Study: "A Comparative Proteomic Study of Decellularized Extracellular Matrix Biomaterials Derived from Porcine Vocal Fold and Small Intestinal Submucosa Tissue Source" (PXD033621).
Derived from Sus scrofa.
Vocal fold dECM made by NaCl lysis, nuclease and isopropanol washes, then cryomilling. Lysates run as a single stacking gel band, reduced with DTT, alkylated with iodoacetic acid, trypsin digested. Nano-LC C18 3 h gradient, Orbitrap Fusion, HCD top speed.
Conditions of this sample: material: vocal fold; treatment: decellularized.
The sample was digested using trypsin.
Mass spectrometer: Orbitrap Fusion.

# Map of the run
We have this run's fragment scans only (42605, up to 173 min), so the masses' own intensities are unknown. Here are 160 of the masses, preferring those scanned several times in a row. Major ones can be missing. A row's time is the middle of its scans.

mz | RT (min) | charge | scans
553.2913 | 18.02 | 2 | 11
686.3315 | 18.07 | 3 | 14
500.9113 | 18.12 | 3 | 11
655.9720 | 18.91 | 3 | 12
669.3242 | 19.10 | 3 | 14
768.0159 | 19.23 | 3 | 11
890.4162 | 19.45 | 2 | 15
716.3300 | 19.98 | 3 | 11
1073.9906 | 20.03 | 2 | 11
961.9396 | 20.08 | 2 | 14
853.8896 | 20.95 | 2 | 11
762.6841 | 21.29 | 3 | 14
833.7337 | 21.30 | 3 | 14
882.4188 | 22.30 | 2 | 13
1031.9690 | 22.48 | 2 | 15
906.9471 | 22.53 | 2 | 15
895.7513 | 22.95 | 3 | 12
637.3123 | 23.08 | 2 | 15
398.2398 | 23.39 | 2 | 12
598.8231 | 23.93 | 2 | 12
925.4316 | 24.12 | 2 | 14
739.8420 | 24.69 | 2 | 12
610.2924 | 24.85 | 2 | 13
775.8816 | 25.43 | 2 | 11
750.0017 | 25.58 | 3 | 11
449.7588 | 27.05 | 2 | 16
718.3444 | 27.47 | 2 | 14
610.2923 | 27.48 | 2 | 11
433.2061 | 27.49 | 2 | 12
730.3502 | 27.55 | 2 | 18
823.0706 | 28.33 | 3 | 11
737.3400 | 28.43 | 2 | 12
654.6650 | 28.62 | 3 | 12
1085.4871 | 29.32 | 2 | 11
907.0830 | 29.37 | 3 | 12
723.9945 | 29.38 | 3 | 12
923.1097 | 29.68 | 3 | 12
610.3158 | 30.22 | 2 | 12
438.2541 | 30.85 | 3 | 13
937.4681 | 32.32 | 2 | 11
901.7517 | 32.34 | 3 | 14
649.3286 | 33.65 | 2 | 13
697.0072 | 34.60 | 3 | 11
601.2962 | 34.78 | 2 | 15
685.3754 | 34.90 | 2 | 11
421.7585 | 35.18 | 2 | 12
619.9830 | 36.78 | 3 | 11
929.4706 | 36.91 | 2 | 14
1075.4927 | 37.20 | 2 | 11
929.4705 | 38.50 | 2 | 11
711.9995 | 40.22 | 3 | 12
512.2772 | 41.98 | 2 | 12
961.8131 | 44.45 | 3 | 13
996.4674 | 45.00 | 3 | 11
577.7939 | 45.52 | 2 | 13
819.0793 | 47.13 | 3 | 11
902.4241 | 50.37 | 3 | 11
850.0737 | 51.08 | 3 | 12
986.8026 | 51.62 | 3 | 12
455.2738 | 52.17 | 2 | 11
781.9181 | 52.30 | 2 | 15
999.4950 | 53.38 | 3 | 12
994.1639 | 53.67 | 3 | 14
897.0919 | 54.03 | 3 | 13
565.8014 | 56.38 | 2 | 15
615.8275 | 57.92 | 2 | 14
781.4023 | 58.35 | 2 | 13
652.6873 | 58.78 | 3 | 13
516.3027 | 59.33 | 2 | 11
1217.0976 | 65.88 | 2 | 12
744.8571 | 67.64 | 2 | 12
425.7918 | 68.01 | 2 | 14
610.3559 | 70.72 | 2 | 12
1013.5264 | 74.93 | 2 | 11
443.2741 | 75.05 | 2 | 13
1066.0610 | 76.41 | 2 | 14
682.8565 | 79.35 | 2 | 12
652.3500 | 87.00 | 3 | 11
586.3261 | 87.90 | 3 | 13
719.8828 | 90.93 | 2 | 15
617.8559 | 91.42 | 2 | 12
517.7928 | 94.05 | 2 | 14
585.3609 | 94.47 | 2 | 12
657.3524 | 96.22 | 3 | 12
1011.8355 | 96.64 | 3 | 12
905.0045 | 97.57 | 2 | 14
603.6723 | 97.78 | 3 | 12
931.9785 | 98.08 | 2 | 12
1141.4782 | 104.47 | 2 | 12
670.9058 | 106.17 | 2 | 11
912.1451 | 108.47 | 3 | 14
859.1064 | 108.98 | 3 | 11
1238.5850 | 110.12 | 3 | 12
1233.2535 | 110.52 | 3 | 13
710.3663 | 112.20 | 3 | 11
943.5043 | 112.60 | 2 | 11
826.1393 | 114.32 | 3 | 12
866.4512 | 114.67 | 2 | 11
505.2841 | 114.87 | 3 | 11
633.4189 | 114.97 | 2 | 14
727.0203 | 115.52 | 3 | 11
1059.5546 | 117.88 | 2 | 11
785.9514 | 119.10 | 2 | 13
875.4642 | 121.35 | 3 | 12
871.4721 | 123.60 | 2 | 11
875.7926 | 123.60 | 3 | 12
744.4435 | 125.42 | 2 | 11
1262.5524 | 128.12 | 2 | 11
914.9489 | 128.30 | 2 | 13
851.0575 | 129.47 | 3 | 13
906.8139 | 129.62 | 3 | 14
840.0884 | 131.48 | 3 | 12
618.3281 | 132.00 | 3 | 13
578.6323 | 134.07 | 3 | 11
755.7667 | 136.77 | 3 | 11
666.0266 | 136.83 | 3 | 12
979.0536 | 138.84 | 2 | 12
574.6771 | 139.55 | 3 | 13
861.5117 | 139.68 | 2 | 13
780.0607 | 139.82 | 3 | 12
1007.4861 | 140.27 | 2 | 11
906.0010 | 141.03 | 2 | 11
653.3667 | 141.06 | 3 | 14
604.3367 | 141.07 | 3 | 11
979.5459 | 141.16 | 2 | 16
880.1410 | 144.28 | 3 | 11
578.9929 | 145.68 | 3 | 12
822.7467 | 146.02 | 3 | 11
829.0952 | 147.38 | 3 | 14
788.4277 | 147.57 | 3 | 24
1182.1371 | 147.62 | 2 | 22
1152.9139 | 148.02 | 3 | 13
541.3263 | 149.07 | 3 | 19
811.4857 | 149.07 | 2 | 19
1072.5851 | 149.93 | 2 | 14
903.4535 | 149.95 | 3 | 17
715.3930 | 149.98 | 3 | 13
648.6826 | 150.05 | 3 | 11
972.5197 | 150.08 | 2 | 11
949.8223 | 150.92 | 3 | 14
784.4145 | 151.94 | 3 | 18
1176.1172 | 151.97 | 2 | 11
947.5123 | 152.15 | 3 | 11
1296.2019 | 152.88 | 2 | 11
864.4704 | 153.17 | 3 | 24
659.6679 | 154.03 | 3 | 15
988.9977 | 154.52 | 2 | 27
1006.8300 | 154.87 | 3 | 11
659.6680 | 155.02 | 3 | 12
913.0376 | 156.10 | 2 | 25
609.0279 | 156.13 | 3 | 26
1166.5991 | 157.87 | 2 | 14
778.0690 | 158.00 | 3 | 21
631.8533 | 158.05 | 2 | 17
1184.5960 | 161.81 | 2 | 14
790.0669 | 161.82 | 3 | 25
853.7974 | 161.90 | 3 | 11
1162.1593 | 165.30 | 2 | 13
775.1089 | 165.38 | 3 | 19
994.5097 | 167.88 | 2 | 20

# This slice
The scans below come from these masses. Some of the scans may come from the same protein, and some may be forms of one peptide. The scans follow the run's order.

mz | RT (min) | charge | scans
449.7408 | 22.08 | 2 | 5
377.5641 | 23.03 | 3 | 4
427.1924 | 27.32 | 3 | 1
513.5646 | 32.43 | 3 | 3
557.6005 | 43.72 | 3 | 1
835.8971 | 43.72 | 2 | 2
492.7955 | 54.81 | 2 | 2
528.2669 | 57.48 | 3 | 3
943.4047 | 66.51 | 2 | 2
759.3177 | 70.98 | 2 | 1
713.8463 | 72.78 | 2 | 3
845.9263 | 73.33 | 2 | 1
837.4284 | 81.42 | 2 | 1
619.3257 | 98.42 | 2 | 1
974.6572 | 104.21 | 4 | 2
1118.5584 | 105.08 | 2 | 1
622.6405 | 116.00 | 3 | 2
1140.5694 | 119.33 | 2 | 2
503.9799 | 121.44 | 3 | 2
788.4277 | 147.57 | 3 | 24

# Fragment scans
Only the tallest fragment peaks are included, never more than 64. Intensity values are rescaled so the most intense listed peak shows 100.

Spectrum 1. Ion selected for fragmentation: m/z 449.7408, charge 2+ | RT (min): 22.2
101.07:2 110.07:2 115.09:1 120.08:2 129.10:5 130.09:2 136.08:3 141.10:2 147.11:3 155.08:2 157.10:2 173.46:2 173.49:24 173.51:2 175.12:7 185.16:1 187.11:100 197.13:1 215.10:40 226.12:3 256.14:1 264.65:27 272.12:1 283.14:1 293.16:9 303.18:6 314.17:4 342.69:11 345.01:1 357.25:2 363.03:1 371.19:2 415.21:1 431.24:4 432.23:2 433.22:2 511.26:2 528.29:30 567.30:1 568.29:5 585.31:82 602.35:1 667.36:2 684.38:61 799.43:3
Hits:
* DVVTHATR (0.75)
Peak identities:
175.12  y1
585.31  y5
293.16  y5++
684.38  y6
342.69  y6++
215.10  b2
314.17  b3
567.30  y5-H2O
568.29  y5-NH3
667.36  y6-NH3
187.11  a2
110.07  Imm-H

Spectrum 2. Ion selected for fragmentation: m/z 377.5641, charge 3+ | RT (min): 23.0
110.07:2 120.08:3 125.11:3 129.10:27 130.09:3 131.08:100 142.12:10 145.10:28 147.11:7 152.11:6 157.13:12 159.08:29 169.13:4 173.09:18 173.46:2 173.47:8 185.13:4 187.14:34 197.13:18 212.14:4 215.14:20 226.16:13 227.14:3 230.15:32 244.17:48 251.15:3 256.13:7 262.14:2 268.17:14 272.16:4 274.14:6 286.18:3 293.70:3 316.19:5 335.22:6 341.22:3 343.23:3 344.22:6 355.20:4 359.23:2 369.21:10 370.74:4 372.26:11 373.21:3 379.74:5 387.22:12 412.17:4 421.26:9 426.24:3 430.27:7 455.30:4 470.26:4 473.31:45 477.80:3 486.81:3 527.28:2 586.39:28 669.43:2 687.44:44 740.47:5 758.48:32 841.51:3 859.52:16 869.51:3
Hits:
* SALTATITKPK (0.99)
Peak identities:
147.11  y1
244.17  y2
372.26  y3
473.31  y4
586.39  y5
293.70  y5++
687.44  y6
344.22  y6++
758.48  y7
379.74  y7++
859.52  y8
430.27  y8++
486.81  y9++
159.08  b2
272.16  b3
373.21  b4
129.10  y1-H2O
130.09  y1-NH3
226.16  y2-H2O
227.14  y2-NH3
455.30  y4-H2O
669.43  y6-H2O
335.22  y6-H2O++
740.47  y7-H2O
370.74  y7-H2O++
841.51  y8-H2O
421.26  y8-H2O++
477.80  y9-H2O++
355.20  b4-H2O
426.24  b5-H2O
527.28  b6-H2O
869.51  b9-H2O
131.08  a2
145.10  int(TA-CO)
157.13  int(AL-CO)
173.09  int(TA)
185.13  int(AL)
187.14  int(LT-CO)
197.13  int(LT-H2O)
212.14  int(TK-H2O)
215.14  int(LT)
230.15  int(TK)
256.13  int(TAT-H2O)
268.17  int(ALT-H2O)
274.14  int(TAT)
286.18  int(ALT)
316.19  int(TIT)
343.23  int(ITK)
387.22  int(LTAT)

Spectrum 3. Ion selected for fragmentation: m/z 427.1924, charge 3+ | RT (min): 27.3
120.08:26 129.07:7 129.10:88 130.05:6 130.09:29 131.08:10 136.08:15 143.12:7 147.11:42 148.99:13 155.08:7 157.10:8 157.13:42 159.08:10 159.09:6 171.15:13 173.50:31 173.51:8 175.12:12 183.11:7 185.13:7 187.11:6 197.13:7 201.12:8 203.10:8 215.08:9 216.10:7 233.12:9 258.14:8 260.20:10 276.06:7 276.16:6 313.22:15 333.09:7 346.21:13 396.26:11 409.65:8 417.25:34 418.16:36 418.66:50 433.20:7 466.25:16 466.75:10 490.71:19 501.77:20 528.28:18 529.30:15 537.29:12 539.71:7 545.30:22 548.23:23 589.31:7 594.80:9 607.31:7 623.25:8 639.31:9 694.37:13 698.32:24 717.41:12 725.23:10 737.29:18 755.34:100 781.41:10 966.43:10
Hits:
* ALDDKNC[Carboxymethyl]WEK (0.99)
Peak identities:
147.11  y1
276.16  y2
623.25  y4
737.29  y5
433.20  y6++
490.71  y7++
548.23  y8++
185.13  b2
129.10  y1-H2O
130.09  y1-NH3
258.14  y2-H2O
539.71  y8-NH3++
639.31  b6-H2O
157.13  a2
159.09  Imm-W

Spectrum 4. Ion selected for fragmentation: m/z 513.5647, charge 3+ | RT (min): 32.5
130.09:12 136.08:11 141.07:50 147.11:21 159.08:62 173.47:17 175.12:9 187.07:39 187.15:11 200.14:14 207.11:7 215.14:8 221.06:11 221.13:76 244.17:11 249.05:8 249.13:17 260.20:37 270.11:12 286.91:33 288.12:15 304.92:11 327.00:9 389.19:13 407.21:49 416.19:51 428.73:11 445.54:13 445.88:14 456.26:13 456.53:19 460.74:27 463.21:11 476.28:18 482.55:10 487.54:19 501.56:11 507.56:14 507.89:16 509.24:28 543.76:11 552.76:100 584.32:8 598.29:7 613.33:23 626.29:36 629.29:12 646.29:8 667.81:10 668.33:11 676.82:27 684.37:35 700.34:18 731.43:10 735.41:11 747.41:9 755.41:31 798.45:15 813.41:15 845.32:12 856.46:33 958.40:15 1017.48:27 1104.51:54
Hits:
* GETFSC[Carboxymethyl]TAAHSELK (0.99)
Peak identities:
147.11  y1
260.20  y2
476.28  y4
613.33  y5
684.37  y6
755.41  y7
856.46  y8
428.73  y8++
1017.48  y9
509.24  y9++
1104.51  y10
552.76  y10++
626.29  y11++
676.82  y12++
187.07  b2
288.12  b3
130.09  y1-NH3
543.76  y10-H2O++
667.81  y12-H2O++
270.11  b3-H2O
159.08  a2
507.56  precursor-H2O+++
507.89  precursor-NH3+++
221.06  int(SC[Carboxymethyl]-CO)
221.13  int(TF-CO)
249.05  int(SC[Carboxymethyl])
249.13  int(TF)

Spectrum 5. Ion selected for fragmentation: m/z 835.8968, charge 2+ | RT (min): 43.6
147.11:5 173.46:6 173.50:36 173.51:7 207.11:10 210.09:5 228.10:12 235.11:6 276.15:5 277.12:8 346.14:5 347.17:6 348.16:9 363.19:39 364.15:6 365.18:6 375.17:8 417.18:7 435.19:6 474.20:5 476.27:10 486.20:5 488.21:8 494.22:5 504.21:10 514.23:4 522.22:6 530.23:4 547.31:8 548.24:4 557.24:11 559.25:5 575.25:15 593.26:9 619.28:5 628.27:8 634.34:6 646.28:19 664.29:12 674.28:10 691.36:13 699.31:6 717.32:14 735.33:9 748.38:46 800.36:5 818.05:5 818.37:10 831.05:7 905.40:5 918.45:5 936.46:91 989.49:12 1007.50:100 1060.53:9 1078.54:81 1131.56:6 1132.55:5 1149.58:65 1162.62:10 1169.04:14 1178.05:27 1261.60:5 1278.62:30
Hits:
* GTSFEAAATSGGSAISEK (0.99)
Peak identities:
147.11  y1
276.15  y2
363.19  y3
476.27  y4
547.31  y5
634.34  y6
691.36  y7
748.38  y8
936.46  y10
1007.50  y11
1078.54  y12
1149.58  y13
1278.62  y14
522.22  b5
593.26  b6
664.29  b7
735.33  b8
918.45  y10-H2O
989.49  y11-H2O
1060.53  y12-H2O
1131.56  y13-H2O
1132.55  y13-NH3
1261.60  y14-NH3
228.10  b3-H2O
375.17  b4-H2O
504.21  b5-H2O
575.25  b6-H2O
646.28  b7-H2O
717.32  b8-H2O
818.37  b9-H2O
905.40  b10-H2O
494.22  a5
207.11  int(SF-CO)
235.11  int(SF)
277.12  int(FE)
346.14  int(SFE-H2O)
348.16  int(FEA)
364.15  int(SFE)
435.19  int(SFEA)

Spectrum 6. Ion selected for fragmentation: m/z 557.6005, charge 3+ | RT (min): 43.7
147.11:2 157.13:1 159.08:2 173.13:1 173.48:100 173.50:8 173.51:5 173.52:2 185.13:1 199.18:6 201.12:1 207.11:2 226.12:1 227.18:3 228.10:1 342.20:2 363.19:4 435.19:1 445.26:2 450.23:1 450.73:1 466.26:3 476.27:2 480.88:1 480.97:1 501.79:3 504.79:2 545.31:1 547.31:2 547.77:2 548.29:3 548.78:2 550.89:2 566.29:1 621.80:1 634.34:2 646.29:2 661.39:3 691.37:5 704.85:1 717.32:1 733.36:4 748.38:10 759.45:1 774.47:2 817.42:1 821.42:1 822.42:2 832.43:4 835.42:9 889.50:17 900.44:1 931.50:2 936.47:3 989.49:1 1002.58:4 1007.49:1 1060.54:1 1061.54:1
Same neutral mass as scan 5, at another charge and at about the same time. Shared peaks include scan 5's y3, y4, y5, y6, y7, y8, y10 and y11.
Hits:
* GTSFEAAATSGGSAISEK (0.99)
Peak identities:
147.11  y1
363.19  y3
476.27  y4
547.31  y5
634.34  y6
691.37  y7
748.38  y8
835.42  y9
936.47  y10
1007.49  y11
159.08  b2
817.42  y9-H2O
989.49  y11-H2O
1060.54  y12-H2O
566.29  y13-H2O++
228.10  b3-H2O
646.29  b7-H2O
717.32  b8-H2O
1061.54  y12-H2O isotope

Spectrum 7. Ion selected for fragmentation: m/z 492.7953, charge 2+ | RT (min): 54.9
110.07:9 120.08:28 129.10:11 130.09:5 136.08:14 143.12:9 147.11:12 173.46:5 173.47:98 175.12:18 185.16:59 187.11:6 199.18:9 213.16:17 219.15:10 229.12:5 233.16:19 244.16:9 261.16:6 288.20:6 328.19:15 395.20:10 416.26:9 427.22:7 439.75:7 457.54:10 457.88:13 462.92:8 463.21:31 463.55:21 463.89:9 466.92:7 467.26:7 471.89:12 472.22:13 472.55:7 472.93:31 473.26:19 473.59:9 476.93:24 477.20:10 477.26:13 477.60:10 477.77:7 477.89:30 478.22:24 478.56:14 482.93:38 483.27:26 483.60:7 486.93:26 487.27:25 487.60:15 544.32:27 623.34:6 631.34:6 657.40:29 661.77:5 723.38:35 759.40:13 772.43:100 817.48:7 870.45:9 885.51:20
Hits:
* VLDLQQIR (0.99)
Peak identities:
175.12  y1
288.20  y2
416.26  y3
544.32  y4
657.40  y5
772.43  y6
885.51  y7
213.16  b2
328.19  b3
185.16  a2

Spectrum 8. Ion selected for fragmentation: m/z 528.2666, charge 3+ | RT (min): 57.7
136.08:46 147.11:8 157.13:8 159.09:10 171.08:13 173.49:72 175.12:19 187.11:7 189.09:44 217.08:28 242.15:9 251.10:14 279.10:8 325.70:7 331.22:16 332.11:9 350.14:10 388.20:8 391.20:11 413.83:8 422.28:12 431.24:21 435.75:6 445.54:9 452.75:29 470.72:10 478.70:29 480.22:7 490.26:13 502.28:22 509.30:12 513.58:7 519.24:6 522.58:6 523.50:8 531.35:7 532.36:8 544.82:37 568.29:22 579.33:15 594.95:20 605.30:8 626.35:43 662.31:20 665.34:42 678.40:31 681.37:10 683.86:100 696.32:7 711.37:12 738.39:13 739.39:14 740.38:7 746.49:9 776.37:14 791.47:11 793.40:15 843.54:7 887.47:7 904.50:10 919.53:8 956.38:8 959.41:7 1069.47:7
Hits:
* SEDYALPVYVDRR (0.99)
Peak identities:
175.12  y1
331.22  y2
904.50  y7
452.75  y7++
509.30  y8++
544.82  y9++
626.35  y10++
683.86  y11++
217.08  b2
332.11  b3
887.47  y7-NH3
696.32  b12-NH3++
189.09  a2
350.14  int(DYA)
136.08  Imm-Y

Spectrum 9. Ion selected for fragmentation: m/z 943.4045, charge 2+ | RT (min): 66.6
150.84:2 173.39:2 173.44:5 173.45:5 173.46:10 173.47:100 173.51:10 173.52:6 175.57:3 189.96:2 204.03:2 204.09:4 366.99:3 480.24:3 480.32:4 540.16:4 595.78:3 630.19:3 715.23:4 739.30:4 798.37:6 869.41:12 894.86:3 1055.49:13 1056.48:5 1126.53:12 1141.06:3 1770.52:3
Hits:
* GQC[Carboxymethyl]GENLAWASYDQTGK (0.90)
Peak identities:
798.37  y7
869.41  y8
1055.49  y9
1126.53  y10
630.19  b6-NH3

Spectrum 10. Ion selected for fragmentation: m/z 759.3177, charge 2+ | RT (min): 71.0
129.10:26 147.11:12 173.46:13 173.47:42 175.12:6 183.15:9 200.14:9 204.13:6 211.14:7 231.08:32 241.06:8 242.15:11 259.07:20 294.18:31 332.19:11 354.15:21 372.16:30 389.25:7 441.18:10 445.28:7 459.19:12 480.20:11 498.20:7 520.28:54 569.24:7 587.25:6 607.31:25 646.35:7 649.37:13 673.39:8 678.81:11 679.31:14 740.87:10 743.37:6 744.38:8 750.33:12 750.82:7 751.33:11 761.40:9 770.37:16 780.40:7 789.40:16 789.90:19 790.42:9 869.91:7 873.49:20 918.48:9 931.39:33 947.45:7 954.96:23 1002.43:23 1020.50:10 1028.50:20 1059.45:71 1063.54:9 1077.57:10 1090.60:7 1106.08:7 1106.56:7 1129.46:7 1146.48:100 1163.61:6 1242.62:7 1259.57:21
Hits:
* C[Carboxymethyl]PLSGAC[Carboxymethyl]YSPEFK (0.99)
Peak identities:
147.11  y1
294.18  y2
520.28  y4
607.31  y5
770.37  y6
931.39  y7
1002.43  y8
1059.45  y9
1146.48  y10
1259.57  y11
678.81  y12++
259.07  b2
372.16  b3
459.19  b4
587.25  b6
129.10  y1-H2O
1129.46  y10-NH3
241.06  b2-H2O
354.15  b3-H2O
441.18  b4-H2O
498.20  b5-H2O
569.24  b6-H2O
231.08  a2
183.15  int(PL-CO)
211.14  int(PL)
679.31  y12++ isotope

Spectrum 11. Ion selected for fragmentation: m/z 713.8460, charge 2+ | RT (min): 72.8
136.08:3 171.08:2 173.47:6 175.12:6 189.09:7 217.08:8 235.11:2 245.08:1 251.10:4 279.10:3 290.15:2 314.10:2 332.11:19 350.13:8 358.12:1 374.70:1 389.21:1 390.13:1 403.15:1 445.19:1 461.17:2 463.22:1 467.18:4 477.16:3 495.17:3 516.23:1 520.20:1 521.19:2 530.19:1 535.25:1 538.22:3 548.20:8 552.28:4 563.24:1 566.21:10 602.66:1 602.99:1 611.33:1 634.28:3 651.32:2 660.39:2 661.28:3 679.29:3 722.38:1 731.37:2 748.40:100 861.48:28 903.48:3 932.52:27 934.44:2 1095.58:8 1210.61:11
Compared with scan 8, this peptide measures about 156.10 Da lighter. The peaks in common include that scan's b2, b3 and y1. Moved by the same mass, divided by the ion's charge: scan 8's y7 to 748.40 (y6 here), y7++ to 374.70 (y6++ here).
Hits:
* SEDYALPVYVDR (0.99)
Peak identities:
175.12  y1
290.15  y2
389.21  y3
552.28  y4
748.40  y6
374.70  y6++
861.48  y7
932.52  y8
1095.58  y9
1210.61  y10
217.08  b2
332.11  b3
495.17  b4
566.21  b5
679.29  b6
535.25  y4-NH3
731.37  y6-NH3
314.10  b3-H2O
477.16  b4-H2O
548.20  b5-H2O
661.28  b6-H2O
189.09  a2
467.18  a4
538.22  a5
235.11  int(YA)
245.08  int(ED)
251.10  int(DY-CO)
279.10  int(DY)
350.13  int(DYA)
463.22  int(DYAL)
136.08  Imm-Y

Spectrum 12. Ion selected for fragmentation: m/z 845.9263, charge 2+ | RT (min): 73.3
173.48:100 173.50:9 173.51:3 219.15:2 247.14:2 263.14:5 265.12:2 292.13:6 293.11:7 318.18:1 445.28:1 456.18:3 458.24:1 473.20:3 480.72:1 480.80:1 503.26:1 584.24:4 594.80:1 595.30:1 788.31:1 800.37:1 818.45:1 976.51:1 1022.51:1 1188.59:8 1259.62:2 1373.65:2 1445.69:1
Hits:
* VFANAPDSAC[Carboxymethyl]VIGLQK (0.90)
Peak identities:
445.28  y4
818.45  y7
976.51  y9
1188.59  y11
594.80  y11++
1259.62  y12
247.14  b2
318.18  b3
503.26  b5
219.15  a2
595.30  y11++ isotope

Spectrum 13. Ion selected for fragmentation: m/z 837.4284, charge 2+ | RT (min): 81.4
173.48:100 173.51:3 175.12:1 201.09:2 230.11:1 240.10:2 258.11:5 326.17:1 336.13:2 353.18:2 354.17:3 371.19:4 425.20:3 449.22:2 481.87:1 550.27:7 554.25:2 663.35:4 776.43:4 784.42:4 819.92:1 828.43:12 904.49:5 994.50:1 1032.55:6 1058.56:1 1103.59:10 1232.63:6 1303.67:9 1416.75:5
Hits:
* QEIAEAQQLITIC[Carboxymethyl]R (0.99)
Peak identities:
175.12  y1
336.13  y2
449.22  y3
550.27  y4
663.35  y5
776.43  y6
904.49  y7
1032.55  y8
1103.59  y9
1232.63  y10
1303.67  y11
1416.75  y12
258.11  b2
371.19  b3
240.10  b2-H2O
353.18  b3-H2O
354.17  b3-NH3
425.20  b4-NH3
554.25  b5-NH3
230.11  a2
828.43  precursor-H2O++
201.09  int(AE)

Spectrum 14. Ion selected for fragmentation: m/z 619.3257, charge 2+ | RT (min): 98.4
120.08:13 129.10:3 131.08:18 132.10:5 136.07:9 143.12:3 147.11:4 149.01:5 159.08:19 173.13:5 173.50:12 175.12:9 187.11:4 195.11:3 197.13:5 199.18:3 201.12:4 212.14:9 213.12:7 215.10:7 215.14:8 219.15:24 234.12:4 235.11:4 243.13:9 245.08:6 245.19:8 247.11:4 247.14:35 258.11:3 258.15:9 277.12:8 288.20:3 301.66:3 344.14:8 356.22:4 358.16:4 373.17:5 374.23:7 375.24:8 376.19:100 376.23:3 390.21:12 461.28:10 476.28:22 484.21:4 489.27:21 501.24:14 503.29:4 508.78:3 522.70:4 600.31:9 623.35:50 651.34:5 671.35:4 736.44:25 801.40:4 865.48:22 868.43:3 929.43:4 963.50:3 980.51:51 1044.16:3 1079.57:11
Hits:
* SAVDELFTSLR (0.99)
Peak identities:
175.12  y1
288.20  y2
375.24  y3
476.28  y4
623.35  y5
736.44  y6
865.48  y7
980.51  y8
1079.57  y9
159.08  b2
258.15  b3
373.17  b4
131.08  a2
344.14  int(VDE)
358.16  int(DEL)
390.21  int(ELF)
120.08  Imm-F

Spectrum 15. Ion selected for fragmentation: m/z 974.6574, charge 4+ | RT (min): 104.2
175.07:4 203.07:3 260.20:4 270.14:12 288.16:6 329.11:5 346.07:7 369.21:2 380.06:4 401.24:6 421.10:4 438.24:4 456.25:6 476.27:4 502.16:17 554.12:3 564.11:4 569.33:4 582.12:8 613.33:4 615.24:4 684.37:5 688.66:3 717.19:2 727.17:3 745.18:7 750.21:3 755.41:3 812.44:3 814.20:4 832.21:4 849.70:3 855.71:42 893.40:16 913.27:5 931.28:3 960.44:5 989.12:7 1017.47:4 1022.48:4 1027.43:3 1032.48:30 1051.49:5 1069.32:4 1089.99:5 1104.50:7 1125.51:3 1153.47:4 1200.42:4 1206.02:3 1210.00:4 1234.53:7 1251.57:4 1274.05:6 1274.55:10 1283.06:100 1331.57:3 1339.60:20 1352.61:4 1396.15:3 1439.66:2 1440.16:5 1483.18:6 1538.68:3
Against scan 4, this peptide measures about 2356.93 Da heavier. Shared peaks include scan 4's y2, y4, y5, y6, y7, y9 and y10.
Hits:
* DSC[Carboxymethyl]GC[Carboxymethyl]YSVSSILPGC[Carboxymethyl]ADPWNKGETFSC[Carboxymethyl]TAAHSELK (0.99)
Peak identities:
260.20  y2
476.27  y4
613.33  y5
684.37  y6
755.41  y7
1017.47  y9
1104.50  y10
1251.57  y11
1352.61  y12
1538.68  y14
1032.48  y18++
688.66  y18+++
1089.99  y19++
1125.51  y20++
1206.02  y21++
1234.53  y22++
1283.06  y23++
855.71  y23+++
1339.60  y24++
893.40  y24+++
1396.15  y25++
1439.66  y26++
1483.18  y27++
989.12  y27+++
203.07  b2
421.10  b4
582.12  b5
745.18  b6
832.21  b7
931.28  b8
1274.05  y23-H2O++
1274.55  y23-NH3++
346.07  b3-H2O
564.11  b5-H2O
727.17  b6-H2O
814.20  b7-H2O
913.27  b8-H2O
1200.42  b11-H2O
175.07  a2
554.12  a5
717.19  a6
270.14  int(SSI-H2O)
288.16  int(SSI)
380.06  int(C[Carboxymethyl]GC[Carboxymethyl])
401.24  int(SSIL)
502.16  int(PGC[Carboxymethyl]AD)
1440.16  y26++ isotope

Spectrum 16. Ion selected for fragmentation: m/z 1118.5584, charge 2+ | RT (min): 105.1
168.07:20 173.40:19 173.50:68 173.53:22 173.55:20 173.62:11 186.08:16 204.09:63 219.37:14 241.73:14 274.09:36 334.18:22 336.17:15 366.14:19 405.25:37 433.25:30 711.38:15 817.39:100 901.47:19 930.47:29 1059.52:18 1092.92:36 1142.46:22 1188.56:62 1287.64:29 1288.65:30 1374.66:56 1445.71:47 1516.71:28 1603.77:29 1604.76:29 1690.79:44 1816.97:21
Hits:
* LYGVISSAASVEELPAEC[Carboxymethyl]LAR (0.99)
Peak identities:
817.39  y7
930.47  y8
1059.52  y9
1188.56  y10
1287.64  y11
1374.66  y12
1445.71  y13
1516.71  y14
1603.77  y15
1690.79  y16
334.18  b3
433.25  b4
1288.65  b13-H2O
405.25  a4

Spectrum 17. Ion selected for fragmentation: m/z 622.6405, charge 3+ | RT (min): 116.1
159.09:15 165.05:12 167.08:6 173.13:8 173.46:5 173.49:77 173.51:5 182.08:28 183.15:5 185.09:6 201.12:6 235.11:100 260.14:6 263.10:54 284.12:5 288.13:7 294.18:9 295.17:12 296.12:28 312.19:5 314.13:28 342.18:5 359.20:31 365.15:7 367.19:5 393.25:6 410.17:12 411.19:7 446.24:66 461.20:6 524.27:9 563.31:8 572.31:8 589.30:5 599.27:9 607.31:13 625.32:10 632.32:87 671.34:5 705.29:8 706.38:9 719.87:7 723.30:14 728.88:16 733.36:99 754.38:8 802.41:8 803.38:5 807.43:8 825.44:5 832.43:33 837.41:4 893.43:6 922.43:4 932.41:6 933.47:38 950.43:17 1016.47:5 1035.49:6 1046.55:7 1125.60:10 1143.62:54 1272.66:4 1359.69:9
Hits:
* DFFPSEPLTVTWSPSR (0.99)
Peak identities:
359.20  y3
446.24  y4
632.32  y5
733.36  y6
367.19  y6++
832.43  y7
933.47  y8
1143.62  y10
572.31  y10++
1272.66  y11
1359.69  y12
728.88  y13++
802.41  y14++
263.10  b2
410.17  b3
723.30  b6
342.18  y3-NH3
1125.60  y10-H2O
563.31  y10-H2O++
671.34  y12-H2O++
719.87  y13-H2O++
705.29  b6-H2O
1016.47  b9-H2O
235.11  a2
167.08  int(PS-H2O)
173.13  int(TV-CO)
185.09  int(PS)
201.12  int(TV)
260.14  int(TW-CO)
288.13  int(TW)
294.18  int(PLT-H2O)
296.12  int(PSE-H2O)
312.19  int(PLT)
314.13  int(PSE)
411.19  int(PSEP)
461.20  int(FPSE)
524.27  int(PSEPL)
625.32  int(PSEPLT)
159.09  Imm-W

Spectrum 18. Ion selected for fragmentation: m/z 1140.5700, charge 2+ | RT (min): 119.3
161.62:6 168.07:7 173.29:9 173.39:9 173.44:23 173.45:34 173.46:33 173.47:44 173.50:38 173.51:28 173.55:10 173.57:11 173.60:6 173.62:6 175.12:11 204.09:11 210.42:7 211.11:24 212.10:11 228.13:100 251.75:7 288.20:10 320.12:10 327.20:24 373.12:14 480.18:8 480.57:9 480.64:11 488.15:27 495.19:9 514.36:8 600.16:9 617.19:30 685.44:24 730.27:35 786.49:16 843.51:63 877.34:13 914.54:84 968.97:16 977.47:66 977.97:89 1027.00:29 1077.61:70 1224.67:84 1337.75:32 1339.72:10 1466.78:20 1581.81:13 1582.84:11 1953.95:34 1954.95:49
Hits:
* VQVPNC[Carboxymethyl]DEIFYAGTGNLLLR (0.99)
Peak identities:
175.12  y1
288.20  y2
685.44  y6
786.49  y7
843.51  y8
914.54  y9
1077.61  y10
1224.67  y11
1337.75  y12
1466.78  y13
1581.81  y14
1953.95  y17
977.47  y17++
1027.00  y18++
228.13  b2
327.20  b3
968.97  y17-NH3++
211.11  b2-NH3
212.10  int(PN)
373.12  int(PNC[Carboxymethyl])
488.15  int(PNC[Carboxymethyl]D)
617.19  int(PNC[Carboxymethyl]DE)
730.27  int(PNC[Carboxymethyl]DEI)
977.97  y17++ isotope
1954.95  y17 isotope

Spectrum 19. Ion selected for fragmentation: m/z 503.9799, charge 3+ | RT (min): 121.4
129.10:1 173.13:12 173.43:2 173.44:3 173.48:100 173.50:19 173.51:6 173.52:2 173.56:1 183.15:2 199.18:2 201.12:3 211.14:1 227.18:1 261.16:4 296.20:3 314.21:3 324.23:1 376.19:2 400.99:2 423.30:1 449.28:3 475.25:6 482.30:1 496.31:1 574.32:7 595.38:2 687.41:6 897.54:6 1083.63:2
Hits:
* SILLSVPLLVVDNK (0.99)
Peak identities:
261.16  y2
376.19  y3
475.25  y4
574.32  y5
687.41  y6
897.54  y8
449.28  y8++
201.12  b2
314.21  b3
129.10  y1-H2O
296.20  b3-H2O
496.31  b5-H2O
595.38  b6-H2O
173.13  a2
324.23  int(PLL)
423.30  int(VPLL)

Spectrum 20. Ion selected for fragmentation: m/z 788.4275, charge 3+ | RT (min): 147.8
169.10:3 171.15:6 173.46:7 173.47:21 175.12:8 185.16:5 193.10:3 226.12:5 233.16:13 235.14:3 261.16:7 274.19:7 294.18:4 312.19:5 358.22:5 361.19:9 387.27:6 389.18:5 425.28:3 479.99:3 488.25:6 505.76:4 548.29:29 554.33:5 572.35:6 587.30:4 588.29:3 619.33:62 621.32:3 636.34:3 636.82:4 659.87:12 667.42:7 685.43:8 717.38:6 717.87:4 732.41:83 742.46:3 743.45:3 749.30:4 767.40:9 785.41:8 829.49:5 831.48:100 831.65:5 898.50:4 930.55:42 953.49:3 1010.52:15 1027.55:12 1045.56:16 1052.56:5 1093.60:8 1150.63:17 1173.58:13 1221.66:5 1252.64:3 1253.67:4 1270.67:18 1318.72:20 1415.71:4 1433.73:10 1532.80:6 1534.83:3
Hits:
* IFPLTLGSSEPAGYVVIAC[Carboxymethyl]LVR (0.99)
Peak identities:
175.12  y1
274.19  y2
387.27  y3
548.29  y4
619.33  y5
732.41  y6
831.48  y7
930.55  y8
1093.60  y9
1150.63  y10
1221.66  y11
1318.72  y12
659.87  y12++
261.16  b2
358.22  b3
572.35  b5
685.43  b6
829.49  b8
1045.56  b10
1270.67  b13
1433.73  b14
1532.80  b15
554.33  b5-H2O
667.42  b6-H2O
898.50  b9-H2O
1027.55  b10-H2O
1415.71  b14-H2O
233.16  a2
169.10  int(PA)
226.12  int(PAG)
312.19  int(PLT)
389.18  int(PAGY)
425.28  int(PLTL)
488.25  int(PAGYV)

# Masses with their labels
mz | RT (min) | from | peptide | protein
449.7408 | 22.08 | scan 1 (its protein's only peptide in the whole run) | DVVTHATR (uncertain) | protein-tyrosine-phosphatase (A0A8D1WCX7), if the peptide is right (rests on one peptide)
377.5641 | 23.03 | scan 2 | SALTATITKPK | IgM (A0A480QMR6)
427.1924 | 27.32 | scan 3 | ALDDKNC[Carboxymethyl]WEK | Coatomer subunit alpha (A0A8D1HYW8)
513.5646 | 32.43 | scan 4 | GETFSC[Carboxymethyl]TAAHSELK | IgM (A0A480QMR6)
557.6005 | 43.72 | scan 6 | GTSFEAAATSGGSAISEK | Electron transfer flavoprotein subunit alpha (A0A480V4D8)
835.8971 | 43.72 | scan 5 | GTSFEAAATSGGSAISEK | Electron transfer flavoprotein subunit alpha (A0A480V4D8)
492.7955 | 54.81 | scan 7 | VLDLQQIR | PSMD13
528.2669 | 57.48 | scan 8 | SEDYALPVYVDRR | COX4I1
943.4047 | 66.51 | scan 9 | GQC[Carboxymethyl]GENLAWASYDQTGK | GLIPR2
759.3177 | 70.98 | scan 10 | C[Carboxymethyl]PLSGAC[Carboxymethyl]YSPEFK | Coatomer subunit alpha (A0A8D1HYW8)
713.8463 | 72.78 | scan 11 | SEDYALPVYVDR | COX4I1
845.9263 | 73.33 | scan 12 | VFANAPDSAC[Carboxymethyl]VIGLQK | 6-phosphofructokinase type B (A0A8D0P2C7)
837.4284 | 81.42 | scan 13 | QEIAEAQQLITIC[Carboxymethyl]R | Coatomer subunit alpha (A0A8D1HYW8)
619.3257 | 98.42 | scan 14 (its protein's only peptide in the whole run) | SAVDELFTSLR | SCFD2 (rests on one peptide)
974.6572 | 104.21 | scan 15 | DSC[Carboxymethyl]GC[Carboxymethyl]YSVSSILPGC[Carboxymethyl]ADPWNKGETFSC[Carboxymethyl]TAAHSELK | IgM (A0A480QMR6)
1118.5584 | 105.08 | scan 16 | LYGVISSAASVEELPAEC[Carboxymethyl]LAR | Perilipin-4 (A0A8D1HU09)
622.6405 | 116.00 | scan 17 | DFFPSEPLTVTWSPSR | IgM (A0A480QMR6)
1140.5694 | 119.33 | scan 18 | VQVPNC[Carboxymethyl]DEIFYAGTGNLLLR | Coatomer subunit alpha (A0A8D1HYW8)
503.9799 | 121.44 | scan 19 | SILLSVPLLVVDNK | Coatomer subunit alpha (A0A8D1HYW8)
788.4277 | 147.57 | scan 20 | IFPLTLGSSEPAGYVVIAC[Carboxymethyl]LVR | IgM (A0A480QMR6)

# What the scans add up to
- Scans 2, 4, 15, 17 and 20: 5 peptides of IgM (A0A480QMR6). These scans cover residues 47-84 and 205-250 of its 381 residues.
- Scans 3, 10, 13, 18 and 19: 5 peptides of Coatomer subunit alpha (A0A8D1HYW8). These scans cover residues 479-498, 698-707, 1062-1089 and 1216-1228 of its 1255 residues.
- Scans 8 and 11: 2 peptides of Cytochrome c oxidase subunit 4 (COX4I1, A0A5G2QPD2). These scans cover residues 64-76 of its 203 residues.